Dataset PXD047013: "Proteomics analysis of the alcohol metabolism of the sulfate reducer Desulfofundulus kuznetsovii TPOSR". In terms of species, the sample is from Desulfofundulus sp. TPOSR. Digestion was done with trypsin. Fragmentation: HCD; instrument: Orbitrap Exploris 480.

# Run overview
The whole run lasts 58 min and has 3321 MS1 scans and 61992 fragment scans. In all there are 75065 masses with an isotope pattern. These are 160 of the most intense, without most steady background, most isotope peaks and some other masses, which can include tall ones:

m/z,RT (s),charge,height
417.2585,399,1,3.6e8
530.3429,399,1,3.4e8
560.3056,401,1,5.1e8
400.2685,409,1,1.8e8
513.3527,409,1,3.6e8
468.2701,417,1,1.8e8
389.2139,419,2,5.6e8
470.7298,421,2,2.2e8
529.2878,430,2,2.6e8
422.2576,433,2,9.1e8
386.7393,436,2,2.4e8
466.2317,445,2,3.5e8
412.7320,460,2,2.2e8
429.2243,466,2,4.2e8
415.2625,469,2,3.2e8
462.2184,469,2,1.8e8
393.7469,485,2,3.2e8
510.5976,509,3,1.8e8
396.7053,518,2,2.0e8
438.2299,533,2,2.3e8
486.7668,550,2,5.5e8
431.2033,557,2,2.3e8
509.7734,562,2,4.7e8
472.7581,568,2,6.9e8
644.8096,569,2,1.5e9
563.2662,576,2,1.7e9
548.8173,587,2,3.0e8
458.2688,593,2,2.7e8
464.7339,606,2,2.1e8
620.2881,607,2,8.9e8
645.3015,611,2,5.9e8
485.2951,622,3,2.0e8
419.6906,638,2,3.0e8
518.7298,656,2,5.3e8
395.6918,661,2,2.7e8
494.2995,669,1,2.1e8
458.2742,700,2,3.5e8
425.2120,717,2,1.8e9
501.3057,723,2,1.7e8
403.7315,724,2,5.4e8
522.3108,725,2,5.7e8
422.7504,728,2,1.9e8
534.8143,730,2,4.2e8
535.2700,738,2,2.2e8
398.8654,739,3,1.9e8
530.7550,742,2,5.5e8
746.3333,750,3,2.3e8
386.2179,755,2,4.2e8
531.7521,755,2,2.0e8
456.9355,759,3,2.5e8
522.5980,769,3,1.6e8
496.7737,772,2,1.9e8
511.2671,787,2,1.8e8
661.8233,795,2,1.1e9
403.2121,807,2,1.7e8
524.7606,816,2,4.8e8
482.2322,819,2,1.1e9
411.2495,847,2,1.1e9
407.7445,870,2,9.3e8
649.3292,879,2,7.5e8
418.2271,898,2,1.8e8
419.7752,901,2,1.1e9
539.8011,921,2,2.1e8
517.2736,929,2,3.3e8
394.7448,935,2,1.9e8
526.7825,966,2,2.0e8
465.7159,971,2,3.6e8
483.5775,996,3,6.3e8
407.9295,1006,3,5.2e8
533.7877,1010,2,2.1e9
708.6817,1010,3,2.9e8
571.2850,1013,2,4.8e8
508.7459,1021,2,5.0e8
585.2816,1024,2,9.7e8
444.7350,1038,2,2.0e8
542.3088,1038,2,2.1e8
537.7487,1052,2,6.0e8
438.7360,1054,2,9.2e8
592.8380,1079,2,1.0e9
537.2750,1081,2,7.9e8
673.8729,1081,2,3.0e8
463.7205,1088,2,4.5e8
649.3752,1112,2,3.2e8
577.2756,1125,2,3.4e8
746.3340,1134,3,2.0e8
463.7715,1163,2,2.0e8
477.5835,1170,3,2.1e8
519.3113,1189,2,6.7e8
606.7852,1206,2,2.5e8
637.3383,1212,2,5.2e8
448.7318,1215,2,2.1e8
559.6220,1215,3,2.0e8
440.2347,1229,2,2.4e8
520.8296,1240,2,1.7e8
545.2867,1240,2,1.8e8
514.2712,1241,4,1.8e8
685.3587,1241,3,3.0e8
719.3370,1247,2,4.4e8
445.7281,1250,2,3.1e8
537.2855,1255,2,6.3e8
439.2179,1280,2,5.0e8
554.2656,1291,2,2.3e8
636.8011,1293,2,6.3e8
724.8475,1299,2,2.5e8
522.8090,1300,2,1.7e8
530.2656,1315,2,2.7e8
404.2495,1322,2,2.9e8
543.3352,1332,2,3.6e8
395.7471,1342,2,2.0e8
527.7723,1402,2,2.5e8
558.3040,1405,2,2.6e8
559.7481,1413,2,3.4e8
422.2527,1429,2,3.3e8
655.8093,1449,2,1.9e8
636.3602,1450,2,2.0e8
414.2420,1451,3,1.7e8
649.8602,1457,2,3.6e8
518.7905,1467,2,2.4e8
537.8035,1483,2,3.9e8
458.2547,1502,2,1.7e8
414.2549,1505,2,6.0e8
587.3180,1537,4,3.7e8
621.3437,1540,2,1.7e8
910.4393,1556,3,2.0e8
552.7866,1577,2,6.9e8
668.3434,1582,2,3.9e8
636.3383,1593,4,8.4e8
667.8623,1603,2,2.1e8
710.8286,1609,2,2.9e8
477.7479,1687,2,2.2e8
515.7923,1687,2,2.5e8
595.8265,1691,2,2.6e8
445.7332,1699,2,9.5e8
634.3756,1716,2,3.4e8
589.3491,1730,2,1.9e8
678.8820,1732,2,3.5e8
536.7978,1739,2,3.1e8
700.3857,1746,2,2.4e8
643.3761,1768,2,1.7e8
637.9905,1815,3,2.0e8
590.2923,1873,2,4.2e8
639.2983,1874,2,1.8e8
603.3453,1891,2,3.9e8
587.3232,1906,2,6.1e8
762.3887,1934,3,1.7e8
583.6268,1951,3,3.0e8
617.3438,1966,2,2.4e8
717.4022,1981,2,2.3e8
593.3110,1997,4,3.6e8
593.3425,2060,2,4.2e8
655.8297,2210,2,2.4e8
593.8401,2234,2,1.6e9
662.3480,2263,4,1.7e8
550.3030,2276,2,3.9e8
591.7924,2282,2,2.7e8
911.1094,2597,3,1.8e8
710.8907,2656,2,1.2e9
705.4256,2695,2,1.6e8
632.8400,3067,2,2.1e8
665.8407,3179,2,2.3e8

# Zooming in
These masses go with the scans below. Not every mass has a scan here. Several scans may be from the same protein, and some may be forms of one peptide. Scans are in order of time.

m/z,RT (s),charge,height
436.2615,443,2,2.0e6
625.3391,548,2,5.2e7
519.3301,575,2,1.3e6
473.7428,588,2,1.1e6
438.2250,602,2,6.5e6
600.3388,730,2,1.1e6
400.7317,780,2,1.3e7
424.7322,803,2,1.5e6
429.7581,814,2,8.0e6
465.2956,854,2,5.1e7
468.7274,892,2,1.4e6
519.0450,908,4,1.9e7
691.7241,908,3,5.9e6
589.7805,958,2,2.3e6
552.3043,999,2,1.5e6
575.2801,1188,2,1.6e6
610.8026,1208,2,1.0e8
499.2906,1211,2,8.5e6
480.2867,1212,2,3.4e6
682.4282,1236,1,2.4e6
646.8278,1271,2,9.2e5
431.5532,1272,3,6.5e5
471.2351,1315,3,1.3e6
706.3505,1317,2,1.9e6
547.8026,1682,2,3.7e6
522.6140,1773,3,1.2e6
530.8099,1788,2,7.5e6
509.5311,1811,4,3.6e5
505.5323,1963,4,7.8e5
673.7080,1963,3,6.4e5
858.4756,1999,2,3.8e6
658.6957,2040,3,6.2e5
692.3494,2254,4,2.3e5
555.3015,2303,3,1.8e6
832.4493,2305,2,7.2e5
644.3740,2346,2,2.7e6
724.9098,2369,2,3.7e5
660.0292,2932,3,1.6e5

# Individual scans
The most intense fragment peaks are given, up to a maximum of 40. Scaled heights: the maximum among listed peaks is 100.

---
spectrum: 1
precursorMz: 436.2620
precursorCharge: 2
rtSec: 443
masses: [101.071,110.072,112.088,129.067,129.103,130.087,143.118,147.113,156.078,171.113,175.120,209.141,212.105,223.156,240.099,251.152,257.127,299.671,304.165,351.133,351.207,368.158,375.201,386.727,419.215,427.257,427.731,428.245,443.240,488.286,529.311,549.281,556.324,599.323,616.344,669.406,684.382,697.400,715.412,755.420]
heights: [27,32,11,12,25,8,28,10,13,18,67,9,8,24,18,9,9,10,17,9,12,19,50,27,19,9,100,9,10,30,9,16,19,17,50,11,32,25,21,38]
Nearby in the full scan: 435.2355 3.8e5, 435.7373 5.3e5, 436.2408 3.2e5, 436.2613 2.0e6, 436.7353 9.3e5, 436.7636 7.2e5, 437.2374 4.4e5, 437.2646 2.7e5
Peak labels:
m/z 175.120: y1
m/z 755.420: y6-NH3
m/z 684.382: y5-NH3
m/z 143.118: a2
m/z 386.727: y6^2
m/z 101.071: imm Q
m/z 697.400: b6
m/z 556.324: y4-NH3
m/z 171.113: b2
m/z 304.165: y2
m/z 351.207: y5^2
m/z 112.088: imm R-NH3
m/z 669.406: a6
m/z 443.240: y3-NH3
m/z 427.257: precursor-H2O^2
Plausible peptides:
  VAQLRER [95%]
From: Bifunctional protein FolD (folD, A0A1M6I5N1, Desulfofundulus thermosubterraneus)

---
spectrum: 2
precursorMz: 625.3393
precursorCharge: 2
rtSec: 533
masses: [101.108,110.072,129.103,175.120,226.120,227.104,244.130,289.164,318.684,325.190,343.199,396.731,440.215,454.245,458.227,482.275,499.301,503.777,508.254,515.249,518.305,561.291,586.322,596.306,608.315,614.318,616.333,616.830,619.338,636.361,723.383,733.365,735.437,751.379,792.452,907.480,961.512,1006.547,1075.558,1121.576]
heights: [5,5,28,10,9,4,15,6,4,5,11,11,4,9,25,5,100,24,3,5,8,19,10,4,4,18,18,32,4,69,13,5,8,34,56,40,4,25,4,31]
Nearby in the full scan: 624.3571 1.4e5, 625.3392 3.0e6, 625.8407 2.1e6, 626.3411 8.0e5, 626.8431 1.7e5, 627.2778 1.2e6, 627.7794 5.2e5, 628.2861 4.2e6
Peak labels:
m/z 499.301: y4
m/z 636.361: y5
m/z 792.452: y7
m/z 907.480: y8
m/z 751.379: b7
m/z 616.830: precursor-NH3^2
m/z 1121.576: y10
m/z 1006.547: y9
m/z 458.227: b4
m/z 503.777: y9^2
m/z 561.291: y10^2
m/z 614.318: b6
m/z 616.333: precursor-H2O^2
m/z 244.130: b2
m/z 723.383: a7
m/z 343.199: b3
m/z 396.731: y7^2
m/z 586.322: a6
m/z 175.120: y1
m/z 454.245: y8^2
m/z 226.120: b2-H2O
m/z 735.437: y6
m/z 289.164: y2
m/z 110.072: imm H
m/z 101.108: a1
m/z 325.190: b3-H2O
m/z 515.249: b5
m/z 733.365: b7-H2O
m/z 482.275: y4-NH3
m/z 596.306: b6-H2O
m/z 961.512: b9
m/z 440.215: b4-H2O
m/z 318.684: y5^2
m/z 227.104: b2-NH3
m/z 1075.558: b10
m/z 619.338: y5-NH3
Plausible peptides:
  KDVDGVHPINR [99%]
From: Bifunctional protein FolD (folD, A0A1M6I5N1, Desulfofundulus thermosubterraneus)

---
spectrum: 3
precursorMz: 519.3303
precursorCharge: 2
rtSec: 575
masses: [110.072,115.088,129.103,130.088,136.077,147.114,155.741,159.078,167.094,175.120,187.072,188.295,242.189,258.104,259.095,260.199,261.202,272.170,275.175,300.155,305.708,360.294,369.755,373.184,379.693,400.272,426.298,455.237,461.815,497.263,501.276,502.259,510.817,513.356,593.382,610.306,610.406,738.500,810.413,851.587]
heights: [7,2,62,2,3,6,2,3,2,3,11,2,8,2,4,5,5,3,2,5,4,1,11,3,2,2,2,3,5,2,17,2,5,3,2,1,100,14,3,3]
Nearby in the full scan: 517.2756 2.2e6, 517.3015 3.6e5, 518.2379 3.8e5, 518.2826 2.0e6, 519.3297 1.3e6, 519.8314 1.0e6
Peak labels:
m/z 610.406: y5
m/z 738.500: y6
m/z 187.072: b2
m/z 369.755: y6^2
m/z 242.189: internal LK
m/z 510.817: precursor-NH3^2
m/z 300.155: b3
m/z 461.815: y8^2
m/z 305.708: y5^2
m/z 513.356: y4
m/z 272.170: y2
m/z 159.078: a2
m/z 175.120: y1
m/z 851.587: y7
m/z 426.298: y7^2
m/z 400.272: y3
m/z 593.382: y5-NH3
Plausible peptides:
  DALKPIKPR [99%]
From: Transcriptional regulator, GntR family (SAMN02745219_01077, A0A1M6E072, Desulfofundulus thermosubterraneus)

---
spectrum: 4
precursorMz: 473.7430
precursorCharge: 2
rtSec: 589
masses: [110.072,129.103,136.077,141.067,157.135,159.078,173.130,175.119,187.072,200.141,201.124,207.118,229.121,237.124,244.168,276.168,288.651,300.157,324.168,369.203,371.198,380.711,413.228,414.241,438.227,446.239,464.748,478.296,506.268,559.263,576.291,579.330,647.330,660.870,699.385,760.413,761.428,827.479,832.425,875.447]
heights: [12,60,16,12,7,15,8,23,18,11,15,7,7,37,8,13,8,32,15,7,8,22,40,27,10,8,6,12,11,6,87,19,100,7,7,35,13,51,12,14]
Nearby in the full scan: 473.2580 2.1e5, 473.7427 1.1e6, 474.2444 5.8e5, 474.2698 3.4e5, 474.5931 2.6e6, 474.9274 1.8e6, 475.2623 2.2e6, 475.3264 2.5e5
Peak labels:
m/z 647.330: y5
m/z 576.291: y4
m/z 413.228: y3
m/z 760.413: y6
m/z 300.157: b3
m/z 175.119: y1
m/z 380.711: y6^2
m/z 187.072: b2
m/z 136.077: imm Y
m/z 201.124: internal DL-CO
m/z 324.168: y5^2
m/z 159.078: a2
m/z 875.447: y7
m/z 276.168: y2
m/z 110.072: imm H
m/z 438.227: y7^2
m/z 288.651: y4^2
m/z 371.198: b4
m/z 229.121: internal DL
m/z 559.263: y4-NH3
Plausible peptides:
  ADLAYHTR [99%]
From: Bifunctional protein FolD (folD, A0A1M6I5N1, Desulfofundulus thermosubterraneus)

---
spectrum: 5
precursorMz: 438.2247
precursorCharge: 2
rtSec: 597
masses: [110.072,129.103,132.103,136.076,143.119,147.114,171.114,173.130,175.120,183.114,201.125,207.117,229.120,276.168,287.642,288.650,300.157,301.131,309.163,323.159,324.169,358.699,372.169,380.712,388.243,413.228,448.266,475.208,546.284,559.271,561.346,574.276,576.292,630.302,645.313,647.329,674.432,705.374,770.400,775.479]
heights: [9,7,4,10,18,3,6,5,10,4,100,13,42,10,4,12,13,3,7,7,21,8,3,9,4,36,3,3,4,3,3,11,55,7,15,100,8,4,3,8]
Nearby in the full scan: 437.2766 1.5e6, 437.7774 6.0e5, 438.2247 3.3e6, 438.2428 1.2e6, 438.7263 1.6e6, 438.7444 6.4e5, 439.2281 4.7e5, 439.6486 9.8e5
Against scan 4, the neutral mass is about 71.04 Da lighter. Shared peaks include scan 4's y1, y2, y3, y4, y4^2, y5, y5^2 and y6^2. Moved by the same mass: scan 4's b3 to 229.120 (b2 here), b4 to 300.157 (b3 here).
Peak labels:
m/z 201.125: a2
m/z 647.329: y5
m/z 576.292: y4
m/z 229.120: b2
m/z 413.228: y3
m/z 324.169: y5^2
m/z 300.157: b3
m/z 288.650: y4^2
m/z 175.120: y1
m/z 276.168: y2
m/z 136.076: imm Y
m/z 380.712: y6^2
m/z 110.072: imm H
m/z 630.302: y5-NH3
m/z 372.169: internal AYH
m/z 559.271: y4-NH3
m/z 301.131: internal YH
Plausible peptides:
  DLAYHTR [99%]
From: Bifunctional protein FolD (folD, A0A1M6I5N1, Desulfofundulus thermosubterraneus)

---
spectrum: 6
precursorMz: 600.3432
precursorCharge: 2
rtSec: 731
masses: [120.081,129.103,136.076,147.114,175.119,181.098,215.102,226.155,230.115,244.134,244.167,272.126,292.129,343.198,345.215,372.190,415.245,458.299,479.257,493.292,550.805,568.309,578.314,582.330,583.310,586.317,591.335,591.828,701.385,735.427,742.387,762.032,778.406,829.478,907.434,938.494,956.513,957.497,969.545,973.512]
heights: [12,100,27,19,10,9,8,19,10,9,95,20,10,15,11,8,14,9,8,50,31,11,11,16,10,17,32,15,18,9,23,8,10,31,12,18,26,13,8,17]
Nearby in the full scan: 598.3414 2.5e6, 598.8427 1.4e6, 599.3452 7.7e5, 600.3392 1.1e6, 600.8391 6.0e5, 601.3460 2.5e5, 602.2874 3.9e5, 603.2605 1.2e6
Peak labels:
m/z 129.103: y1-H2O
m/z 244.167: y2
m/z 493.292: y9^2
m/z 591.335: precursor-H2O^2
m/z 829.478: y7
m/z 550.805: y10^2
m/z 956.513: b9
m/z 272.126: b3
m/z 147.114: y1
m/z 226.155: y2-H2O
m/z 938.494: b9-H2O
m/z 701.385: y6
m/z 591.828: precursor-NH3^2
m/z 415.245: y7^2
m/z 345.215: y3
m/z 458.299: y4
m/z 372.190: internal KQD
m/z 215.102: b2
Plausible peptides:
  VDGVKQDLTPK [90%]
From: Stage 0 sporulation protein A homolog (SAMN02745219_00660, A0A1M6CG43, Desulfofundulus thermosubterraneus)

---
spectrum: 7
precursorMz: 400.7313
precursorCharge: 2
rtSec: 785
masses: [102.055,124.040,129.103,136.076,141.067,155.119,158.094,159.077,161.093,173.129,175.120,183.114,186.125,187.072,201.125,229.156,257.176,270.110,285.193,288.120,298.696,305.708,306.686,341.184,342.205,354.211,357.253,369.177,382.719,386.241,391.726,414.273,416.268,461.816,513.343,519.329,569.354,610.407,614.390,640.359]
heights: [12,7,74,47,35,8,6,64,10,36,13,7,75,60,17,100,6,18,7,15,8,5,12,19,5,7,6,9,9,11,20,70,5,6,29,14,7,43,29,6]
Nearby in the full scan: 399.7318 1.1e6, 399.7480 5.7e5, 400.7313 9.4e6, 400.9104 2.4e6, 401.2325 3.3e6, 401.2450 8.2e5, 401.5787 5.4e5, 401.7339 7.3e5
Peak labels:
m/z 229.156: y2
m/z 186.125: internal GK
m/z 414.273: y4
m/z 159.077: a2
m/z 187.072: b2
m/z 173.129: internal TV-CO
m/z 513.343: y5
m/z 614.390: y6
m/z 391.726: precursor-H2O^2
m/z 270.110: b3-H2O
m/z 201.125: internal TV
m/z 288.120: b3
m/z 102.055: imm E
m/z 386.241: internal TVGK
m/z 369.177: b4-H2O
m/z 298.696: y6-H2O^2
m/z 285.193: internal VGK
m/z 183.114: internal TV-H2O
m/z 357.253: y3
m/z 257.176: y5^2
Plausible peptides:
  GETVGKPL [99%]
From: Bifunctional protein FolD (folD, A0A1M6I5N1, Desulfofundulus thermosubterraneus)

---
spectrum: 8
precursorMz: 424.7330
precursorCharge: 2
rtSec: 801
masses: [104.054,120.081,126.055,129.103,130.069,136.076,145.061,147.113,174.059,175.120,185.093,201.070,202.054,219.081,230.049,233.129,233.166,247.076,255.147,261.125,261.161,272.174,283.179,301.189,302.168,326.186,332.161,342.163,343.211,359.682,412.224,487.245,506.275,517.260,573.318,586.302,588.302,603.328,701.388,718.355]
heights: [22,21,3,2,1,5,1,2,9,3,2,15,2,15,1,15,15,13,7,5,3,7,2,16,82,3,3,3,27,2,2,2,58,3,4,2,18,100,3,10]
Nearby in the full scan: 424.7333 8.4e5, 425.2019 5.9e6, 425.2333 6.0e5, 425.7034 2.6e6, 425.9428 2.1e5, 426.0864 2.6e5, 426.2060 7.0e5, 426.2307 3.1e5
Peak labels:
m/z 120.081: imm F
m/z 588.302: y6
m/z 301.189: y3
m/z 233.166: a2
m/z 701.388: y7
m/z 261.161: b2
m/z 517.260: y5
m/z 412.224: y4-H2O
m/z 147.113: y1
m/z 129.103: y1-H2O
m/z 283.179: y3-H2O
Plausible peptides:
  FLASEPGK [99%]
From: Stage 0 sporulation protein A homolog (SAMN02745219_00660, A0A1M6CG43, Desulfofundulus thermosubterraneus)

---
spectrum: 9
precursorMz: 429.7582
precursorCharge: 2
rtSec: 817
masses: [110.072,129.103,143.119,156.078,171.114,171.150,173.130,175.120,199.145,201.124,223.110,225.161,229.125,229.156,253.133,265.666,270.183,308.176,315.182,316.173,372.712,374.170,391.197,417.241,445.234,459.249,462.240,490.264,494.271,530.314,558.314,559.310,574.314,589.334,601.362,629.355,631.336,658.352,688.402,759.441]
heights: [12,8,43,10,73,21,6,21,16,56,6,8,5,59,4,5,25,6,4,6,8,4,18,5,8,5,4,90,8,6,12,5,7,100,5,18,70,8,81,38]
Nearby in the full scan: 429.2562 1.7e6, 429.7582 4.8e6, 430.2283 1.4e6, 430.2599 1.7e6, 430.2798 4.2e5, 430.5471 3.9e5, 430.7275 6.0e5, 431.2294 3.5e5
Peak labels:
m/z 589.334: y5
m/z 490.264: y4
m/z 688.402: y6
m/z 171.114: b2
m/z 201.124: internal VT
m/z 143.119: a2
m/z 759.441: y7
m/z 270.183: b3
m/z 175.120: y1
m/z 171.150: internal VV-CO
m/z 391.197: y3
m/z 199.145: internal VV
m/z 173.130: internal VT-CO
m/z 374.170: y3-NH3
Plausible peptides:
  VAVVVTDR [99%]
From: Pyridoxamine 5'-phosphate oxidase N-terminal domain-containing protein (SAMN02745219_02138, A0A1M6HX87, Desulfofundulus thermosubterraneus)

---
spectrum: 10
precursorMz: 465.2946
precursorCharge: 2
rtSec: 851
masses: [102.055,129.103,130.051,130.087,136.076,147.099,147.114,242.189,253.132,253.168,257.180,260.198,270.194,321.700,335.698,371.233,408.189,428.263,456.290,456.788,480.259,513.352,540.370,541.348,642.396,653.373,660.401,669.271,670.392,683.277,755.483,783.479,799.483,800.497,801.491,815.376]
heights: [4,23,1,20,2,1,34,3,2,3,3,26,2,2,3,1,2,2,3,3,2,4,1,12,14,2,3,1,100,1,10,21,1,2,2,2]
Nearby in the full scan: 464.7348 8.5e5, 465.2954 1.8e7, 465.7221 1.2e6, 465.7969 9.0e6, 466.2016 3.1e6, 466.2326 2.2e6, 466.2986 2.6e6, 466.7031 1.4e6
Peak labels:
m/z 670.392: b6
m/z 147.114: y1
m/z 260.198: y2
m/z 129.103: y1-H2O
m/z 783.479: b7
m/z 130.087: y1-NH3
m/z 642.396: a6
m/z 541.348: b5
m/z 755.483: a7
m/z 102.055: imm E
m/z 513.352: a5
m/z 660.401: y6
m/z 253.168: b2-NH3
m/z 335.698: b6^2
m/z 456.788: precursor-H2O^2 isotope
m/z 456.290: precursor-H2O^2
m/z 242.189: y2-H2O
m/z 321.700: y6-H2O^2
m/z 428.263: b4
m/z 270.194: b2
m/z 371.233: y3-H2O
Plausible peptides:
  LRTGIEIK [99%]
From: Bifunctional protein FolD (folD, A0A1M6I5N1, Desulfofundulus thermosubterraneus)

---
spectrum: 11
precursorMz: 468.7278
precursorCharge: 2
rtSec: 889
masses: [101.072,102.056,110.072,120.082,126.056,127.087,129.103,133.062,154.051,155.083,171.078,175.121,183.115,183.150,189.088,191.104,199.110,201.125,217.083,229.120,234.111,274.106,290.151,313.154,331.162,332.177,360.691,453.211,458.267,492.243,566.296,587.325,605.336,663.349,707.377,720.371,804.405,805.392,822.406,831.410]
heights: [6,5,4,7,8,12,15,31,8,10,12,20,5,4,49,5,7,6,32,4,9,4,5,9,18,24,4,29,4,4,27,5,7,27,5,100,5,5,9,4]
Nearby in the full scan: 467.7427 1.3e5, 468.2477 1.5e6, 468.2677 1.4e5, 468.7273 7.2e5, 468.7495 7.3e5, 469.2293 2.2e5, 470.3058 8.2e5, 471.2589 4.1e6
Peak labels:
m/z 720.371: y6
m/z 189.088: a2
m/z 217.083: b2
m/z 453.211: y3
m/z 663.349: y5
m/z 566.296: y4
m/z 332.177: y5^2
m/z 175.121: y1
m/z 127.087: internal GP-CO
m/z 155.083: internal GP
m/z 102.056: imm E
m/z 290.151: y2
m/z 831.410: y7-H2O
m/z 274.106: b3
m/z 360.691: y6^2
Plausible peptides:
  SEGPLYDR [99%]
From: Pyridoxamine 5'-phosphate oxidase N-terminal domain-containing protein (SAMN02745219_02138, A0A1M6HX87, Desulfofundulus thermosubterraneus)

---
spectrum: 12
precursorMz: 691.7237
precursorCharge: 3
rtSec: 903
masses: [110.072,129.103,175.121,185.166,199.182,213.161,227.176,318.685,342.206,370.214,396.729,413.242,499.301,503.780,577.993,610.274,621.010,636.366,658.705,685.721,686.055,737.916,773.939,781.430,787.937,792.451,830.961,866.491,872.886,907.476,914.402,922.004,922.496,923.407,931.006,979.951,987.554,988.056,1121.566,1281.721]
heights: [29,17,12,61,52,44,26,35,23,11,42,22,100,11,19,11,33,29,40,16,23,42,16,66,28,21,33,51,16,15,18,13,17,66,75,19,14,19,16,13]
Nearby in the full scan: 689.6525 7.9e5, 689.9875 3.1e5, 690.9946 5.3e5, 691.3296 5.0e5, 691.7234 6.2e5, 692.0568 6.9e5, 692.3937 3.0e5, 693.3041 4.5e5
Against scan 2, this peptide measures about 823.49 Da heavier. Shared peaks include that scan's y4, y5, y5^2, y7, y7^2, y8, y9^2 and y10. Moved by the same mass: that scan's b4 to 1281.721 (b12 here).
Peak labels:
m/z 499.301: y4
m/z 931.006: y17^2
m/z 781.430: y14^2
m/z 185.166: a2
m/z 866.491: y16^2
m/z 213.161: b2
m/z 737.916: y13^2
m/z 396.729: y7^2
m/z 658.705: y18^3
m/z 318.685: y5^2
m/z 830.961: y15^2
m/z 621.010: y17^3
m/z 110.072: imm H
m/z 636.366: y5
m/z 787.937: b15^2
m/z 342.206: b3
m/z 686.055: precursor-NH3^3
m/z 413.242: b4
m/z 792.451: y7
m/z 988.056: y18^2 isotope
m/z 577.993: y16^3
m/z 922.496: y17-NH3^2
m/z 1121.566: y10
m/z 685.721: precursor-H2O^3
m/z 907.476: y8
m/z 987.554: y18^2
m/z 1281.721: b12
m/z 922.004: y17-H2O^2
m/z 175.121: y1
m/z 503.780: y9^2
Plausible peptides:
  VLEAVSPKKDVDGVHPINR [99%]
From: Bifunctional protein FolD (folD, A0A1M6I5N1, Desulfofundulus thermosubterraneus)

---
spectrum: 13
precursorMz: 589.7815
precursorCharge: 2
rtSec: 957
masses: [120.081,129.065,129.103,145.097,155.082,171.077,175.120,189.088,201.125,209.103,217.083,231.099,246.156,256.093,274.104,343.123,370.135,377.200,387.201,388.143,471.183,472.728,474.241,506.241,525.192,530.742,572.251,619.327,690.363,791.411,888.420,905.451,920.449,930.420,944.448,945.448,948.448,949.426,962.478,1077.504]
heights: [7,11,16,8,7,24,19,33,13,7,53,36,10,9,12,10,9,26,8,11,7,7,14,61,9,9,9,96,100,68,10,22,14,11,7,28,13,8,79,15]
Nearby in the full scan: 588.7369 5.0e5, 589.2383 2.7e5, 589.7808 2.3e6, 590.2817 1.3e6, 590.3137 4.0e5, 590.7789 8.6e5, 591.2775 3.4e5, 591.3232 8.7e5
Peak labels:
m/z 690.363: y6
m/z 619.327: y5
m/z 962.478: y9
m/z 791.411: y7
m/z 506.241: y4
m/z 217.083: b2
m/z 189.088: a2
m/z 945.448: y9-NH3
m/z 377.200: y3
m/z 905.451: y8
m/z 175.120: y1
m/z 1077.504: y10
m/z 274.104: b3
m/z 388.143: b4
m/z 246.156: y2
m/z 888.420: y8-NH3
m/z 256.093: b3-H2O
m/z 370.135: b4-H2O
m/z 530.742: y10-NH3^2
m/z 387.201: y7-H2O^2
m/z 471.183: b5-H2O
Plausible peptides:
  TDGNTAIEMAR [99%]
From: Stage 0 sporulation protein A homolog (SAMN02745219_00660, A0A1M6CG43, Desulfofundulus thermosubterraneus)

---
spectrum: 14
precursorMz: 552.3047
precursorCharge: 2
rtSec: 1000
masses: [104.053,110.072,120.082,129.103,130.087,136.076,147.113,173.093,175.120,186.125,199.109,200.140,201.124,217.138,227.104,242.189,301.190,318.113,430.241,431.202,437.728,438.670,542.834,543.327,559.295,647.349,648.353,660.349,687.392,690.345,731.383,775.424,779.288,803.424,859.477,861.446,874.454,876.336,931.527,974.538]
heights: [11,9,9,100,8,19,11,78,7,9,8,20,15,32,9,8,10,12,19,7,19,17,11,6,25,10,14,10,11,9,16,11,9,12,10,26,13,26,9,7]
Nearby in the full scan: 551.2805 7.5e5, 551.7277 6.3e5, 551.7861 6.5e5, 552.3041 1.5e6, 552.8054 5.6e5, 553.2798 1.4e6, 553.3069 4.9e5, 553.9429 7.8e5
Peak labels:
m/z 173.093: y2
m/z 217.138: a2
m/z 559.295: b5
m/z 430.241: y8^2
m/z 731.383: y7
m/z 318.113: internal ADM
m/z 803.424: b7
m/z 104.053: imm M
m/z 775.424: a7
m/z 859.477: y8
m/z 301.190: y3
m/z 660.349: y6
m/z 690.345: b6
m/z 931.527: b8
m/z 431.202: internal ADMI
Plausible peptides:
  MIKADMIKPG [99%]
From: Bifunctional protein FolD (folD, A0A1M6I5N1, Desulfofundulus thermosubterraneus)

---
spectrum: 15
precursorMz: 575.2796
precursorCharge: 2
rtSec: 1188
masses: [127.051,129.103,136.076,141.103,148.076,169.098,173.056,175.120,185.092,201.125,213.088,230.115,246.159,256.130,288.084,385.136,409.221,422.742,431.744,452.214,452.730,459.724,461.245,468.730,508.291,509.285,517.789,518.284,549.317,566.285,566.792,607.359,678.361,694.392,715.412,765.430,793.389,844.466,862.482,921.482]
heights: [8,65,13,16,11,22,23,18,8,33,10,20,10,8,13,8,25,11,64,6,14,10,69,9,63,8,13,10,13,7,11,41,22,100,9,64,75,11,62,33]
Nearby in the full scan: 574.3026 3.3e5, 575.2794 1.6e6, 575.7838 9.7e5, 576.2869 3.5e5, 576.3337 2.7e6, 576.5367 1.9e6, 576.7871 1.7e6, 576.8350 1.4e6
Peak labels:
m/z 694.392: y6
m/z 431.744: y8^2
m/z 765.430: y7
m/z 508.291: y4
m/z 862.482: y8
m/z 607.359: y5
m/z 409.221: y3
m/z 173.056: b2
m/z 169.098: internal PA
m/z 175.120: y1
m/z 141.103: internal PA-CO
m/z 136.076: imm Y
m/z 288.084: b3
m/z 844.466: y8-H2O
m/z 422.742: y8-H2O^2
m/z 246.159: y2
m/z 213.088: internal DP
m/z 185.092: internal DP-CO
m/z 385.136: b4
m/z 256.130: internal PAS
Plausible peptides:
  GDDPASVVYAR [90%]
From: Bifunctional protein FolD (folD, A0A1M6I5N1, Desulfofundulus thermosubterraneus)

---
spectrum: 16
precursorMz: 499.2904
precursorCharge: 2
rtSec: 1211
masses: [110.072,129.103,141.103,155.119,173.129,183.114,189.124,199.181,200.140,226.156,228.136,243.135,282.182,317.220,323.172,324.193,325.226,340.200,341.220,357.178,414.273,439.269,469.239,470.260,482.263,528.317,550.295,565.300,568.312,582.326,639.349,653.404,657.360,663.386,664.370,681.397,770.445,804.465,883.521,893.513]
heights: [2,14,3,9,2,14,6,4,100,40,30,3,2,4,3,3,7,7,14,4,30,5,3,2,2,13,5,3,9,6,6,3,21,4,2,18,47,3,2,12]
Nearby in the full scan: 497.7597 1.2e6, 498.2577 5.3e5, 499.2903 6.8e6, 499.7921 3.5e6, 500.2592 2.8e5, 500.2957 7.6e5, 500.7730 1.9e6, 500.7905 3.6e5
Peak labels:
m/z 200.140: a2
m/z 770.445: y7
m/z 226.156: internal PK
m/z 414.273: y4
m/z 228.136: b2
m/z 657.360: y6
m/z 341.220: b3
m/z 528.317: y5
m/z 340.200: internal NPK
m/z 325.226: internal PKV
m/z 189.124: y2
m/z 639.349: y6-H2O
m/z 439.269: internal NPKV
m/z 317.220: y3
m/z 357.178: internal LEN
m/z 469.239: internal ENPK
m/z 243.135: internal LE
m/z 324.193: b3-NH3
m/z 883.521: y8
m/z 470.260: b4
Plausible peptides:
  NLLENPKVA [99%]
From: Pyridoxamine 5'-phosphate oxidase N-terminal domain-containing protein (SAMN02745219_02138, A0A1M6HX87, Desulfofundulus thermosubterraneus)

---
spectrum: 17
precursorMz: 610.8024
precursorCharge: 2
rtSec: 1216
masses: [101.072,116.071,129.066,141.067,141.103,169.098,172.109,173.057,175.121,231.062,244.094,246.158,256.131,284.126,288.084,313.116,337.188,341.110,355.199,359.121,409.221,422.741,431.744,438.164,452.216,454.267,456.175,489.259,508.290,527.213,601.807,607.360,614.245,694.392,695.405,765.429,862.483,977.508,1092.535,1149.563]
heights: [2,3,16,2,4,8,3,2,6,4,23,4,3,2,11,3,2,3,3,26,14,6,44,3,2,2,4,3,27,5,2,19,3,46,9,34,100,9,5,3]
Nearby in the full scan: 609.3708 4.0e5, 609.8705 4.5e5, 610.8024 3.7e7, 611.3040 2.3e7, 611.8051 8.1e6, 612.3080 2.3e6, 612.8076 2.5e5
Against scan 15, this peptide measures about 71.05 Da heavier. Shared peaks include that scan's y2, y3, y4, y5, y6, y7, y8 and y8^2. Moved by the same mass: scan 15's b2 to 244.094 (b3 here), b3 to 359.121 (b4 here), b4 to 456.175 (b5 here).
Peak labels:
m/z 862.483: y8
m/z 694.392: y6
m/z 431.744: y8^2
m/z 765.429: y7
m/z 508.290: y4
m/z 359.121: b4
m/z 244.094: b3
m/z 607.360: y5
m/z 129.066: b2
m/z 409.221: y3
m/z 288.084: internal GDD
m/z 977.508: y9
m/z 169.098: internal PA
m/z 175.121: y1
m/z 422.741: y8-H2O^2
m/z 527.213: b6
m/z 1092.535: y10
m/z 456.175: b5
m/z 246.158: y2
m/z 141.103: internal PA-CO
m/z 231.062: internal DD
m/z 341.110: b4-H2O
m/z 614.245: b7
m/z 489.259: y9^2
m/z 256.131: internal PAS
m/z 355.199: internal PASV
m/z 1149.563: y11
m/z 438.164: b5-H2O
m/z 173.057: internal GD
m/z 101.072: a2
m/z 284.126: internal DPA
m/z 454.267: internal PASVV
Plausible peptides:
  AGDDPASVVYAR [99%]
From: Bifunctional protein FolD (folD, A0A1M6I5N1, Desulfofundulus thermosubterraneus)

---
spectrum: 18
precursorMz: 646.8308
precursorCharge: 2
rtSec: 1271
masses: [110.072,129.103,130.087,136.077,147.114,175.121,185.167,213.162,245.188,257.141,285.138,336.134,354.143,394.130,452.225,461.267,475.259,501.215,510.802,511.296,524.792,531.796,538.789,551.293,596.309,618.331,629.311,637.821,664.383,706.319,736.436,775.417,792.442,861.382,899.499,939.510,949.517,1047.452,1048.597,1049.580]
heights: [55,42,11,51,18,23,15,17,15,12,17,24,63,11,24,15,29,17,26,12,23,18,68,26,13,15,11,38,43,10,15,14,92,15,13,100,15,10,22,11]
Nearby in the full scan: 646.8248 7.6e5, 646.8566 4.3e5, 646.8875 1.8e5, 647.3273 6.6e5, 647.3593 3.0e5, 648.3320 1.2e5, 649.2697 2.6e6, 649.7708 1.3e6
Peak labels:
m/z 939.510: y7
m/z 792.442: y6
m/z 538.789: y8^2
m/z 354.143: b3
m/z 110.072: imm H
m/z 136.077: imm Y
m/z 664.383: y5
m/z 637.821: precursor-H2O^2
m/z 551.293: y4
m/z 452.225: y3
m/z 336.134: b3-H2O
m/z 175.121: y1
m/z 501.215: b4
m/z 285.138: internal HF
m/z 213.162: internal LV
m/z 185.167: internal LV-CO
m/z 775.417: y6-NH3
m/z 596.309: y9^2
m/z 257.141: internal HF-CO
Plausible peptides:
  TDHFQLVYNR [90%]
From: Pilus assembly protein CpaE (SAMN02745219_02300, A0A1M6IE79, Desulfofundulus thermosubterraneus)

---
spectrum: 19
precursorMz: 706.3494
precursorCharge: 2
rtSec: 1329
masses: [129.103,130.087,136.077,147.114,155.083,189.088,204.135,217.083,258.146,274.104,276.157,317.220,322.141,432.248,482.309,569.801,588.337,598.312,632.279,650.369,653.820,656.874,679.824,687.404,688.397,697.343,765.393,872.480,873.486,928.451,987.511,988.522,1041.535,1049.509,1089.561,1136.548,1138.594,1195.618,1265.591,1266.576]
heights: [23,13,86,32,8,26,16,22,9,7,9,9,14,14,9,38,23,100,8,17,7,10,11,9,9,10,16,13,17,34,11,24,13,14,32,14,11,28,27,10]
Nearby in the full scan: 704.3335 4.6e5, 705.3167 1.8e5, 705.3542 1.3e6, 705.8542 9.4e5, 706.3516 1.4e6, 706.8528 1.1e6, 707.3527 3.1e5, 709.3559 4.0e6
Against scan 11, this peptide measures about 475.24 Da heavier. Recurring here: that scan's b2 and b3. Shifted by that mass: that scan's y1 to 650.369 (y5 here), y2 to 765.393 (y6 here), y3 to 928.451 (y7 here), y4 to 1041.535 (y8 here), y5 to 1138.594 (y9 here).
Peak labels:
m/z 598.312: y10^2
m/z 136.077: imm Y
m/z 569.801: y9^2
m/z 928.451: y7
m/z 147.114: y1
m/z 1195.618: y10
m/z 1265.591: b11
m/z 189.088: a2
m/z 129.103: y1-H2O
m/z 217.083: b2
m/z 650.369: y5
m/z 765.393: y6
m/z 1136.548: b10
m/z 130.087: y1-NH3
m/z 1041.535: y8
m/z 1138.594: y9
m/z 697.343: precursor-H2O^2
m/z 276.157: y2
m/z 258.146: y2-H2O
m/z 155.083: internal GP
m/z 274.104: b3
m/z 653.820: y11-H2O^2
Plausible peptides:
  SEGPLYDRFAEK [99%]
From: Pyridoxamine 5'-phosphate oxidase N-terminal domain-containing protein (SAMN02745219_02138, A0A1M6HX87, Desulfofundulus thermosubterraneus)

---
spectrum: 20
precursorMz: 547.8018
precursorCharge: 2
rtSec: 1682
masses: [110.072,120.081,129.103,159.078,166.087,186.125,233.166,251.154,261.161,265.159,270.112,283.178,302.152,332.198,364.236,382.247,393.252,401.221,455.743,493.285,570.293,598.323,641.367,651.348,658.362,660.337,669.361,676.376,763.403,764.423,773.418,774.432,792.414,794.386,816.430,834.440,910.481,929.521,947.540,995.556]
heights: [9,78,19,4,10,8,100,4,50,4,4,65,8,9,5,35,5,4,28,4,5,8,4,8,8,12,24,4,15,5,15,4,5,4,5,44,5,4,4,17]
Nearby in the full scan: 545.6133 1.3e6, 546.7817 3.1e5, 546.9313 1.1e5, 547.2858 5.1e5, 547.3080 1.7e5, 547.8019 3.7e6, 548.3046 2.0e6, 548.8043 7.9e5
Compared with scan 8, this peptide measures about 246.14 Da heavier. Shared peaks include that scan's b2. Shifted by that mass: scan 8's y1 to 393.252 (y3 here), y5 to 763.403 (y7 here), y6 to 834.440 (y8 here).
Peak labels:
m/z 233.166: a2
m/z 120.081: imm F
m/z 283.178: internal PGK
m/z 261.161: b2
m/z 834.440: y8
m/z 382.247: internal PGKV
m/z 763.403: y7
m/z 166.087: y1
m/z 332.198: b3
m/z 186.125: internal GK
m/z 658.362: y6-H2O
m/z 816.430: y8-H2O
m/z 393.252: y3
m/z 676.376: y6
m/z 265.159: y2
m/z 929.521: b9
m/z 159.078: internal AS
m/z 401.221: b4-H2O
Plausible peptides:
  FLASEPGKVF [99%]
From: Stage 0 sporulation protein A homolog (SAMN02745219_00660, A0A1M6CG43, Desulfofundulus thermosubterraneus)

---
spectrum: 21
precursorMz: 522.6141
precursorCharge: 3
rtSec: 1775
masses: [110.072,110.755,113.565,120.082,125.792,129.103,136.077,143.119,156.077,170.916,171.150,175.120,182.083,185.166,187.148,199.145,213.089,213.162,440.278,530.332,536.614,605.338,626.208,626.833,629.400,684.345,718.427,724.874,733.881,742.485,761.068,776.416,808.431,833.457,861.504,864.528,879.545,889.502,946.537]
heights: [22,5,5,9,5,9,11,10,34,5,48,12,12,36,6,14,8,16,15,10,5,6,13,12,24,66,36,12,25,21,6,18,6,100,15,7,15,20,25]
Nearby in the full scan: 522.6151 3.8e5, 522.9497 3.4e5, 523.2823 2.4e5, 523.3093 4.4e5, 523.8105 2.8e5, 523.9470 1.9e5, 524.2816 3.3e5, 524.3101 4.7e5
Peak labels:
m/z 684.345: y11^2
m/z 171.150: a2
m/z 185.166: internal IV-CO
m/z 733.881: y12^2
m/z 629.400: y5
m/z 110.072: imm H
m/z 742.485: y6
m/z 213.162: internal IV
m/z 879.545: y7
m/z 440.278: y7^2
m/z 199.145: b2
m/z 175.120: y1
m/z 724.874: y12-H2O^2
m/z 626.833: y10^2
m/z 530.332: y4
Plausible peptides:
  VVDDEEHIVELIR [99%]
From: Stage 0 sporulation protein A homolog (SAMN02745219_00660, A0A1M6CG43, Desulfofundulus thermosubterraneus)

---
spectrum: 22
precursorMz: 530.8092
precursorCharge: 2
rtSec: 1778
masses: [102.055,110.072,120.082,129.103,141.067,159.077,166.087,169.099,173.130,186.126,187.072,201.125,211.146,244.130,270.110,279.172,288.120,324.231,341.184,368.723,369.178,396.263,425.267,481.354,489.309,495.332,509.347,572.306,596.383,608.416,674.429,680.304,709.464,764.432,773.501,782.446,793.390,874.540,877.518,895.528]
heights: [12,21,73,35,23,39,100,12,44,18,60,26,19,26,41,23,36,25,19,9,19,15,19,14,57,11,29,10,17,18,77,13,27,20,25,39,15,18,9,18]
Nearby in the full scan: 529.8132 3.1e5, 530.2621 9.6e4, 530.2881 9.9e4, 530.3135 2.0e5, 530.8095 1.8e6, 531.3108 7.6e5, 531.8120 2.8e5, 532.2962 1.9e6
Against scan 7, this peptide measures about 260.16 Da heavier. Recurring here: scan 7's b2 and b3. Shifted by that mass: scan 7's y2 to 489.309 (y4 here), y4 to 674.429 (y6 here), y5 to 773.501 (y7 here), y6 to 874.540 (y8 here).
Peak labels:
m/z 166.087: y1
m/z 674.429: y6
m/z 120.082: imm F
m/z 187.072: b2
m/z 489.309: y4
m/z 173.130: internal TV-CO
m/z 270.110: b3-H2O
m/z 782.446: b8
m/z 159.077: a2
m/z 288.120: b3
m/z 201.125: internal TV
m/z 773.501: y7
m/z 324.231: internal PLI
m/z 279.172: y2
m/z 764.432: b8-H2O
m/z 211.146: internal PL
m/z 369.178: b4-H2O
m/z 186.126: internal GK
m/z 874.540: y8
m/z 895.528: b9
m/z 396.263: internal GKPL
m/z 102.055: imm E
m/z 572.306: b6
m/z 877.518: b9-H2O
Plausible peptides:
  GETVGKPLIF [99%]
From: Bifunctional protein FolD (folD, A0A1M6I5N1, Desulfofundulus thermosubterraneus)

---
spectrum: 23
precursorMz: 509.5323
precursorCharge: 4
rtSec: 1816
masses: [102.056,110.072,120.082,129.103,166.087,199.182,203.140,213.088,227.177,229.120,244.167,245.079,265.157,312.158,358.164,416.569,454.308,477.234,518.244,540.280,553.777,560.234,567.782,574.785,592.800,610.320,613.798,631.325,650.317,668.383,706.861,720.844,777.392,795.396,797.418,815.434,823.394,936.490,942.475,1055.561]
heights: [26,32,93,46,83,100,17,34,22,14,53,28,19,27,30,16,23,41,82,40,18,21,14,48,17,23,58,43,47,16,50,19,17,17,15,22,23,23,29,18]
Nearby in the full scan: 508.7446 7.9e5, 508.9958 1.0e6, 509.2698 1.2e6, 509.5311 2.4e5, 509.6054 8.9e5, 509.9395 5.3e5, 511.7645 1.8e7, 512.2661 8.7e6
Peak labels:
m/z 613.798: b11^2
m/z 244.167: y2
m/z 129.103: y1-H2O
m/z 540.280: b10^2
m/z 110.072: imm H
m/z 102.056: imm E
m/z 454.308: y4
m/z 936.490: b17-NH3^2
Plausible peptides:
  LNKDDSVHGIM(ox)IELPLPK [60%]
  another sequence or form [40%]
From: Bifunctional protein FolD (folD, A0A1M6I5N1, Desulfofundulus thermosubterraneus), if the peptide is right

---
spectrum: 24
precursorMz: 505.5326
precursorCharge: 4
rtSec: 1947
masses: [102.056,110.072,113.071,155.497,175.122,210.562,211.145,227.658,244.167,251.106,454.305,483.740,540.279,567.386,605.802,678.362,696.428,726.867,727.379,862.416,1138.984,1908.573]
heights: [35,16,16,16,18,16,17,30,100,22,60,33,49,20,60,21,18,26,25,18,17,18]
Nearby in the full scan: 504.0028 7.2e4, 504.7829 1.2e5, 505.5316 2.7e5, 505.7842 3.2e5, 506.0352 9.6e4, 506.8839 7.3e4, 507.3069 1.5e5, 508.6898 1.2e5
Peak labels:
m/z 244.167: y2
m/z 454.305: y4
m/z 605.802: b11^2
m/z 540.279: b10^2
m/z 102.056: imm E
m/z 483.740: b9^2
m/z 227.658: y4^2
m/z 726.867: b13^2
m/z 567.386: y5
m/z 696.428: y6
m/z 211.145: internal LP
m/z 110.072: imm H
Plausible peptides:
  LNKDDSVHGIMIELPLPK [90%]
From: Bifunctional protein FolD (folD, A0A1M6I5N1, Desulfofundulus thermosubterraneus)

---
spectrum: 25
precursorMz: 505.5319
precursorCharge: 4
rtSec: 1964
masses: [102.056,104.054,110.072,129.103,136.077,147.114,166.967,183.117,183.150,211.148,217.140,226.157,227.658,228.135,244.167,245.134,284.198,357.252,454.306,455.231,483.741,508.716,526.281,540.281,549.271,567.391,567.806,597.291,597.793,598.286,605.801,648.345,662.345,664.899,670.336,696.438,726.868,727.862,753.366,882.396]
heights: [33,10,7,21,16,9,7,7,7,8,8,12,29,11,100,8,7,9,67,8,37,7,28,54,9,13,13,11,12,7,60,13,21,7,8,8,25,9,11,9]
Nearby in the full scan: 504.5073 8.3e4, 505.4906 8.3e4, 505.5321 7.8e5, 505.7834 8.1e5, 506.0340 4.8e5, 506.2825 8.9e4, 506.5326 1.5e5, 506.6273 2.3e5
Same precursor as scan 24 and at about the same time. Recurring here: scan 24's b10^2, b11^2, b13^2, y2, y4, y4^2, y5 and y6.
Peak labels:
m/z 244.167: y2
m/z 454.306: y4
m/z 605.801: b11^2
m/z 540.281: b10^2
m/z 483.741: b9^2
m/z 102.056: imm E
m/z 227.658: y4^2
m/z 726.868: b13^2
m/z 662.345: b12^2
m/z 129.103: y1-H2O
m/z 567.391: y5
m/z 226.157: y2-H2O
m/z 597.793: b11-NH3^2 isotope
m/z 597.291: b11-NH3^2
m/z 228.135: b2
m/z 104.054: imm M
m/z 357.252: y3
m/z 147.114: y1
m/z 217.140: internal IM-CO
m/z 211.148: internal LP
m/z 455.231: b8^2
m/z 696.438: y6
m/z 245.134: internal IM
m/z 183.150: internal LP-CO
m/z 110.072: imm H
m/z 664.899: y12-H2O^2
m/z 284.198: y5^2
Plausible peptides:
  LNKDDSVHGIMIELPLPK [99%]
From: Bifunctional protein FolD (folD, A0A1M6I5N1, Desulfofundulus thermosubterraneus)

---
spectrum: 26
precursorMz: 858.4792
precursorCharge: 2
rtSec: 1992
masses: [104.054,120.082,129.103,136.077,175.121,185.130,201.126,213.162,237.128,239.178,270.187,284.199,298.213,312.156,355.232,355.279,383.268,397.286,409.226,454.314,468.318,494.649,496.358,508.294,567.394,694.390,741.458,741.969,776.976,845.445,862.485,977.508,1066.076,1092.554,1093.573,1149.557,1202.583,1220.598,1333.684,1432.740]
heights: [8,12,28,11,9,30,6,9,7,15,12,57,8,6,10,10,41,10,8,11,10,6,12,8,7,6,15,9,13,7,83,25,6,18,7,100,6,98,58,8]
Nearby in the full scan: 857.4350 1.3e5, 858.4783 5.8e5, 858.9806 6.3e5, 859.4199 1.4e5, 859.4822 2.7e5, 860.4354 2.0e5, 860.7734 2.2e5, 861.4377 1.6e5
Compared with scan 17, this peptide measures about 495.35 Da heavier. Recurring here: scan 17's y1, y3, y4, y6, y8, y9, y10 and y11.
Peak labels:
m/z 1149.557: y11
m/z 1220.598: y12
m/z 862.485: y8
m/z 1333.684: y13
m/z 284.199: b3
m/z 383.268: b4
m/z 185.130: b2
m/z 977.508: y9
m/z 1092.554: y10
m/z 496.358: b5
m/z 136.077: imm Y
m/z 213.162: internal VL
m/z 175.121: y1
m/z 409.226: y3
m/z 508.294: y4
m/z 1432.740: y14
m/z 845.445: y8-NH3
m/z 567.394: b6
m/z 1202.583: y12-H2O
m/z 694.390: y6
Plausible peptides:
  LAVVLAGDDPASVVYAR [99%]
From: Bifunctional protein FolD (folD, A0A1M6I5N1, Desulfofundulus thermosubterraneus)

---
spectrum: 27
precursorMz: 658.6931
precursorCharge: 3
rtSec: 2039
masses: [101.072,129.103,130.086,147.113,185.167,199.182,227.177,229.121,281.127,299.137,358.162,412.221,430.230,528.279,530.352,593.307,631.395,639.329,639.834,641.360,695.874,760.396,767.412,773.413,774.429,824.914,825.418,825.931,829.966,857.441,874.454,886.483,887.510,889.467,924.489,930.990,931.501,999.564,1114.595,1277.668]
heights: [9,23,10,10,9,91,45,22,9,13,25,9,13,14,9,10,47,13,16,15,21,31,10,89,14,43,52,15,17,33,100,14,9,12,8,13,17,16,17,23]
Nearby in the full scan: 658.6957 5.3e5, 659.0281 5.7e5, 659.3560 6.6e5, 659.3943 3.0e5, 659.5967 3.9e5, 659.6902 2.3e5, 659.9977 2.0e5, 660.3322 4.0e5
Peak labels:
m/z 874.454: y15^2
m/z 199.182: a2
m/z 825.418: y14^2 isotope
m/z 227.177: b2
m/z 824.914: y14^2
m/z 760.396: y13^2
m/z 358.162: internal VEE
m/z 1277.668: y11
m/z 129.103: y1-H2O
m/z 229.121: internal VE
m/z 695.874: y12^2
m/z 1114.595: y10
m/z 639.834: y11^2 isotope
m/z 999.564: y9
m/z 886.483: y8
m/z 639.329: y11^2
m/z 430.230: y4
m/z 930.990: y16^2
m/z 147.113: y1
m/z 130.086: y1-NH3
m/z 412.221: y4-H2O
Plausible peptides:
  IIVEEIYDLSVRNPGEK [99%]
From: Pyridoxamine 5'-phosphate oxidase N-terminal domain-containing protein (SAMN02745219_02138, A0A1M6HX87, Desulfofundulus thermosubterraneus)

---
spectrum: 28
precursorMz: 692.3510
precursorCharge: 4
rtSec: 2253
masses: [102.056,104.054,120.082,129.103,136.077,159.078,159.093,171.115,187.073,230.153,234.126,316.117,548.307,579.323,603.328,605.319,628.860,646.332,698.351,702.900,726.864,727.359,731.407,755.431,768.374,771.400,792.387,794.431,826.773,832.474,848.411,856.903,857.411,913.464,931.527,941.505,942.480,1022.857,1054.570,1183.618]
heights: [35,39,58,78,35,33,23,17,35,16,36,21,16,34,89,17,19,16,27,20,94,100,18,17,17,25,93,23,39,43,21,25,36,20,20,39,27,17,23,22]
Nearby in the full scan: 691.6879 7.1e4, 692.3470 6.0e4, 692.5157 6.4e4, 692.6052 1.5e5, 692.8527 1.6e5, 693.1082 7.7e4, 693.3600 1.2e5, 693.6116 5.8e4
Peak labels:
m/z 726.864: y13^2
m/z 792.387: y14^2
m/z 603.328: y5
m/z 120.082: imm F
m/z 832.474: y7
m/z 941.505: b9
m/z 104.054: imm M
m/z 857.411: y15^2 isotope
m/z 102.056: imm E
m/z 187.073: b2
m/z 136.077: imm Y
m/z 159.078: a2
m/z 698.351: y12^2
m/z 771.400: b7
m/z 856.903: y15^2
m/z 1054.570: b10
m/z 1183.618: b11
m/z 316.117: b3
m/z 913.464: y16^2
m/z 931.527: y8
m/z 731.407: y6
m/z 605.319: y10^2
m/z 171.115: internal LG
m/z 230.153: internal TK
Plausible peptides:
  GEELDKVLGLEMGADDYVTKPFSPR [99%]
From: Stage 0 sporulation protein A homolog (SAMN02745219_00660, A0A1M6CG43, Desulfofundulus thermosubterraneus)

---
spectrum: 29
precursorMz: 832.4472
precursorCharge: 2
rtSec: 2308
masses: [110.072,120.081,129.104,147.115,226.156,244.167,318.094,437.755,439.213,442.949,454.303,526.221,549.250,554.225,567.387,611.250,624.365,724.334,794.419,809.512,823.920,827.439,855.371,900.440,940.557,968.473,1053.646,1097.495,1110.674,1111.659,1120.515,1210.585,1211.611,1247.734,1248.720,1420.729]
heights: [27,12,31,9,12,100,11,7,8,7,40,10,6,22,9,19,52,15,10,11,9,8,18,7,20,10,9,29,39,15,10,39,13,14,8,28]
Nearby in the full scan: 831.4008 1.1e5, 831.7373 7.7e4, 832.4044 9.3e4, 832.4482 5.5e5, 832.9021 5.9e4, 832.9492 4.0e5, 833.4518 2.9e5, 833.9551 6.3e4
Compared with scan 25, this peptide measures about 355.22 Da lighter. Recurring here: scan 25's y1, y2, y4 and y5. Moved by the same mass, divided by the ion's charge: that scan's b13^2 to 549.250 (b10^2 here).
Peak labels:
m/z 244.167: y2
m/z 624.365: y11^2
m/z 454.303: y4
m/z 1110.674: y10
m/z 1210.585: b11
m/z 129.104: y1-H2O
m/z 1097.495: b10
m/z 1420.729: b13
m/z 110.072: imm H
m/z 554.225: b5
m/z 940.557: y8
m/z 611.250: b6
m/z 855.371: b8
m/z 724.334: b7
m/z 1247.734: y11
m/z 226.156: y2-H2O
m/z 318.094: b3
m/z 809.512: y7
m/z 968.473: b9
m/z 1053.646: y9
m/z 147.115: y1
m/z 567.387: y5
m/z 823.920: precursor-NH3^2
m/z 439.213: internal HGIM
m/z 549.250: b10^2
Plausible peptides:
  DDSVHGIMIELPLPK [99%]
From: Bifunctional protein FolD (folD, A0A1M6I5N1, Desulfofundulus thermosubterraneus)

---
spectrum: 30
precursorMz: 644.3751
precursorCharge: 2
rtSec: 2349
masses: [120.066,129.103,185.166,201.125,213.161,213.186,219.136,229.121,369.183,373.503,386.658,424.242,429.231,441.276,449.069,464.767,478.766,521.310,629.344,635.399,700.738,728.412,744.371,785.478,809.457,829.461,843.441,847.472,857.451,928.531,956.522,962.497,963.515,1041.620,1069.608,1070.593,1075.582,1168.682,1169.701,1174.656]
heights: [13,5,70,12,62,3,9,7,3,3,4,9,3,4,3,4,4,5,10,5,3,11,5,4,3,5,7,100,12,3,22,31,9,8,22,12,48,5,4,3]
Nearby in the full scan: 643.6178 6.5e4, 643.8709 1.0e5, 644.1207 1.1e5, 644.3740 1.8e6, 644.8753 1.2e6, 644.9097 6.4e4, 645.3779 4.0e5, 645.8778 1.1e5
Peak labels:
m/z 847.472: y7
m/z 185.166: a2
m/z 213.161: b2
m/z 1075.582: y9
m/z 962.497: y8
m/z 1069.608: b9
m/z 956.522: b8
m/z 120.066: y1
m/z 201.125: y2-H2O
m/z 728.412: internal PDRFLV
m/z 629.344: internal PDRFL
m/z 219.136: y2
m/z 424.242: y7^2
m/z 1041.620: a9
m/z 229.121: internal ID
m/z 1168.682: b10
m/z 829.461: y7-H2O
m/z 635.399: y5
m/z 478.766: b8^2
m/z 441.276: b4
m/z 809.457: b7
m/z 928.531: a8
m/z 1174.656: y10
Plausible peptides:
  LVIDPDRFLVT [99%]
From: Stage 0 sporulation protein A homolog (SAMN02745219_00660, A0A1M6CG43, Desulfofundulus thermosubterraneus)

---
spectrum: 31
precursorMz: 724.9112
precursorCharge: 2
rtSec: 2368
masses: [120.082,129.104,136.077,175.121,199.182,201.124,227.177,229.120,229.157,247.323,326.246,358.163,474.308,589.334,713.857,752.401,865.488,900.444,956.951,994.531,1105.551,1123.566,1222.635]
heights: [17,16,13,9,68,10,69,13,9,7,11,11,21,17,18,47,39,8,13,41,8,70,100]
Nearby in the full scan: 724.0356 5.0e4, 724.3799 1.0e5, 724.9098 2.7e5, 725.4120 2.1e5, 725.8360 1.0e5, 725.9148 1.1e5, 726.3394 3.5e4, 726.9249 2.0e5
Relative to scan 27, this peptide measures about 525.25 Da lighter. The peaks in common include scan 27's b2. Moved by the same mass: scan 27's y9 to 474.308 (y4 here), y10 to 589.334 (y5 here), y11 to 752.401 (y6 here).
Peak labels:
m/z 1222.635: y10
m/z 1123.566: y9
m/z 227.177: b2
m/z 199.182: a2
m/z 752.401: y6
m/z 994.531: y8
m/z 865.488: y7
m/z 474.308: y4
m/z 589.334: y5
m/z 136.077: imm Y
m/z 229.120: internal VE
m/z 358.163: internal VEE
m/z 326.246: b3
m/z 201.124: internal LS
m/z 175.121: y1
m/z 1105.551: y9-H2O
Plausible peptides:
  IIVEEIYDLSVR [99%]
From: Pyridoxamine 5'-phosphate oxidase N-terminal domain-containing protein (SAMN02745219_02138, A0A1M6HX87, Desulfofundulus thermosubterraneus)

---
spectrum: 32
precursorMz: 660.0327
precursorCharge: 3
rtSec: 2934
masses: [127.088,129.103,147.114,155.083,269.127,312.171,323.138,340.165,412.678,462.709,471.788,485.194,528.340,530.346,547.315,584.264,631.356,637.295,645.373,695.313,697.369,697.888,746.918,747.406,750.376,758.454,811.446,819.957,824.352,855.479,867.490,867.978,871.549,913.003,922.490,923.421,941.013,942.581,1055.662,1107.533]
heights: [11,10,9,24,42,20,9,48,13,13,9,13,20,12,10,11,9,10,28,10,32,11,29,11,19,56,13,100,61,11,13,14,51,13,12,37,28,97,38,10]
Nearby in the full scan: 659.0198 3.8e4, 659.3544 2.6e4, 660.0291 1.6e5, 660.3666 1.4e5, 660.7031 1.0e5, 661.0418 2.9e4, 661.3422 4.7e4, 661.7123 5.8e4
Peak labels:
m/z 819.957: y14^2
m/z 942.581: y8
m/z 824.352: b8
m/z 758.454: y6
m/z 871.549: y7
m/z 340.165: b4
m/z 269.127: b3
m/z 1055.662: y9
m/z 923.421: b9
m/z 645.373: y5
m/z 941.013: y17^2
m/z 155.083: b2
m/z 312.171: a4
m/z 528.340: y9^2
m/z 485.194: internal PEEE
m/z 811.446: y14-NH3^2
m/z 530.346: y4
m/z 855.479: y15^2
m/z 584.264: internal PEEEV
m/z 127.088: a2
m/z 1107.533: b11
m/z 695.313: b7
m/z 129.103: y1-H2O
m/z 471.788: y8^2
m/z 147.114: y1
m/z 323.138: b4-NH3
Plausible peptides:
  PGNAPEEEVLALIDRLNK [90%]
From: Bifunctional protein FolD (folD, A0A1M6I5N1, Desulfofundulus thermosubterraneus)

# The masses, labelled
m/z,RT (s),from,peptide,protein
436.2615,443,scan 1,VAQLRER,folD
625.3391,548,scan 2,KDVDGVHPINR,folD
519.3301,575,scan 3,DALKPIKPR,"Transcriptional regulator, GntR family (A0A1M6E072)"
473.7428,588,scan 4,ADLAYHTR,folD
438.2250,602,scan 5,DLAYHTR,folD
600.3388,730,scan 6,VDGVKQDLTPK,Stage 0 sporulation protein A homolog (A0A1M6CG43)
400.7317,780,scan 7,GETVGKPL,folD
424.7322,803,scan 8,FLASEPGK,Stage 0 sporulation protein A homolog (A0A1M6CG43)
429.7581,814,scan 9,VAVVVTDR,Pyridoxamine 5'-phosphate oxidase N-terminal domain-containing protein (A0A1M6HX87)
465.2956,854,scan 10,LRTGIEIK,folD
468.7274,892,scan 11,SEGPLYDR,Pyridoxamine 5'-phosphate oxidase N-terminal domain-containing protein (A0A1M6HX87)
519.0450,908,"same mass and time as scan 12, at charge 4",VLEAVSPKKDVDGVHPINR,folD
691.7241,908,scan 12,VLEAVSPKKDVDGVHPINR,folD
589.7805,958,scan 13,TDGNTAIEMAR,Stage 0 sporulation protein A homolog (A0A1M6CG43)
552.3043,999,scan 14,MIKADMIKPG,folD
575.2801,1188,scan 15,GDDPASVVYAR,folD
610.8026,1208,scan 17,AGDDPASVVYAR,folD
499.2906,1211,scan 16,NLLENPKVA,Pyridoxamine 5'-phosphate oxidase N-terminal domain-containing protein (A0A1M6HX87)
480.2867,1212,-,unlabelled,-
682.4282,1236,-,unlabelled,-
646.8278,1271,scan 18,TDHFQLVYNR,Pilus assembly protein CpaE (A0A1M6IE79)
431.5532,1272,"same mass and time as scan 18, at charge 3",TDHFQLVYNR,Pilus assembly protein CpaE (A0A1M6IE79)
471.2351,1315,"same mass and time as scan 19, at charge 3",SEGPLYDRFAEK,Pyridoxamine 5'-phosphate oxidase N-terminal domain-containing protein (A0A1M6HX87)
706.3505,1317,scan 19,SEGPLYDRFAEK,Pyridoxamine 5'-phosphate oxidase N-terminal domain-containing protein (A0A1M6HX87)
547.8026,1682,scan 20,FLASEPGKVF,Stage 0 sporulation protein A homolog (A0A1M6CG43)
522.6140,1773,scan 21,VVDDEEHIVELIR,Stage 0 sporulation protein A homolog (A0A1M6CG43)
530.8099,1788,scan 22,GETVGKPLIF,folD
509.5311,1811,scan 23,LNKDDSVHGIM(ox)IELPLPK (uncertain),"folD, if the peptide is right"
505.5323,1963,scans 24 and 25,LNKDDSVHGIMIELPLPK,folD
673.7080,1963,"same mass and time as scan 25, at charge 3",LNKDDSVHGIMIELPLPK,folD
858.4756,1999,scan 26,LAVVLAGDDPASVVYAR,folD
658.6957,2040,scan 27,IIVEEIYDLSVRNPGEK,Pyridoxamine 5'-phosphate oxidase N-terminal domain-containing protein (A0A1M6HX87)
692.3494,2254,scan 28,GEELDKVLGLEMGADDYVTKPFSPR,Stage 0 sporulation protein A homolog (A0A1M6CG43)
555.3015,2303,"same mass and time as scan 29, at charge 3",DDSVHGIMIELPLPK,folD
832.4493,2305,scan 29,DDSVHGIMIELPLPK,folD
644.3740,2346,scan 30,LVIDPDRFLVT,Stage 0 sporulation protein A homolog (A0A1M6CG43)
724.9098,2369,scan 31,IIVEEIYDLSVR,Pyridoxamine 5'-phosphate oxidase N-terminal domain-containing protein (A0A1M6HX87)
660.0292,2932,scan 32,PGNAPEEEVLALIDRLNK,folD

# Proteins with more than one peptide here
- Scans 1, 2, 4, 5, 7, 10, 12, 14, 15, 17, 22, 24, 25, 26, 29 and 32: 15 peptides of Bifunctional protein FolD (folD, A0A1M6I5N1, Desulfofundulus thermosubterraneus). These scans cover residues 23-29, 35-51, 70-102, 109-127, 150-157, 167-176, 193-200 and 214-223 of its 283 residues. Scan 23 may belong here too.
- Scans 6, 8, 13, 20, 21, 28 and 30: 7 peptides of Stage 0 sporulation protein A homolog (SAMN02745219_00660, A0A1M6CG43, Desulfofundulus thermosubterraneus). These scans cover residues 6-18, 32-42, 85-109, 143-164 and 171-180 of its 236 residues.
- Scans 9, 11, 16, 19, 27 and 31: 6 peptides of Pyridoxamine 5'-phosphate oxidase N-terminal domain-containing protein (SAMN02745219_02138, A0A1M6HX87, Desulfofundulus thermosubterraneus). These scans cover residues 57-71, 87-98 and 113-129 of its 131 residues.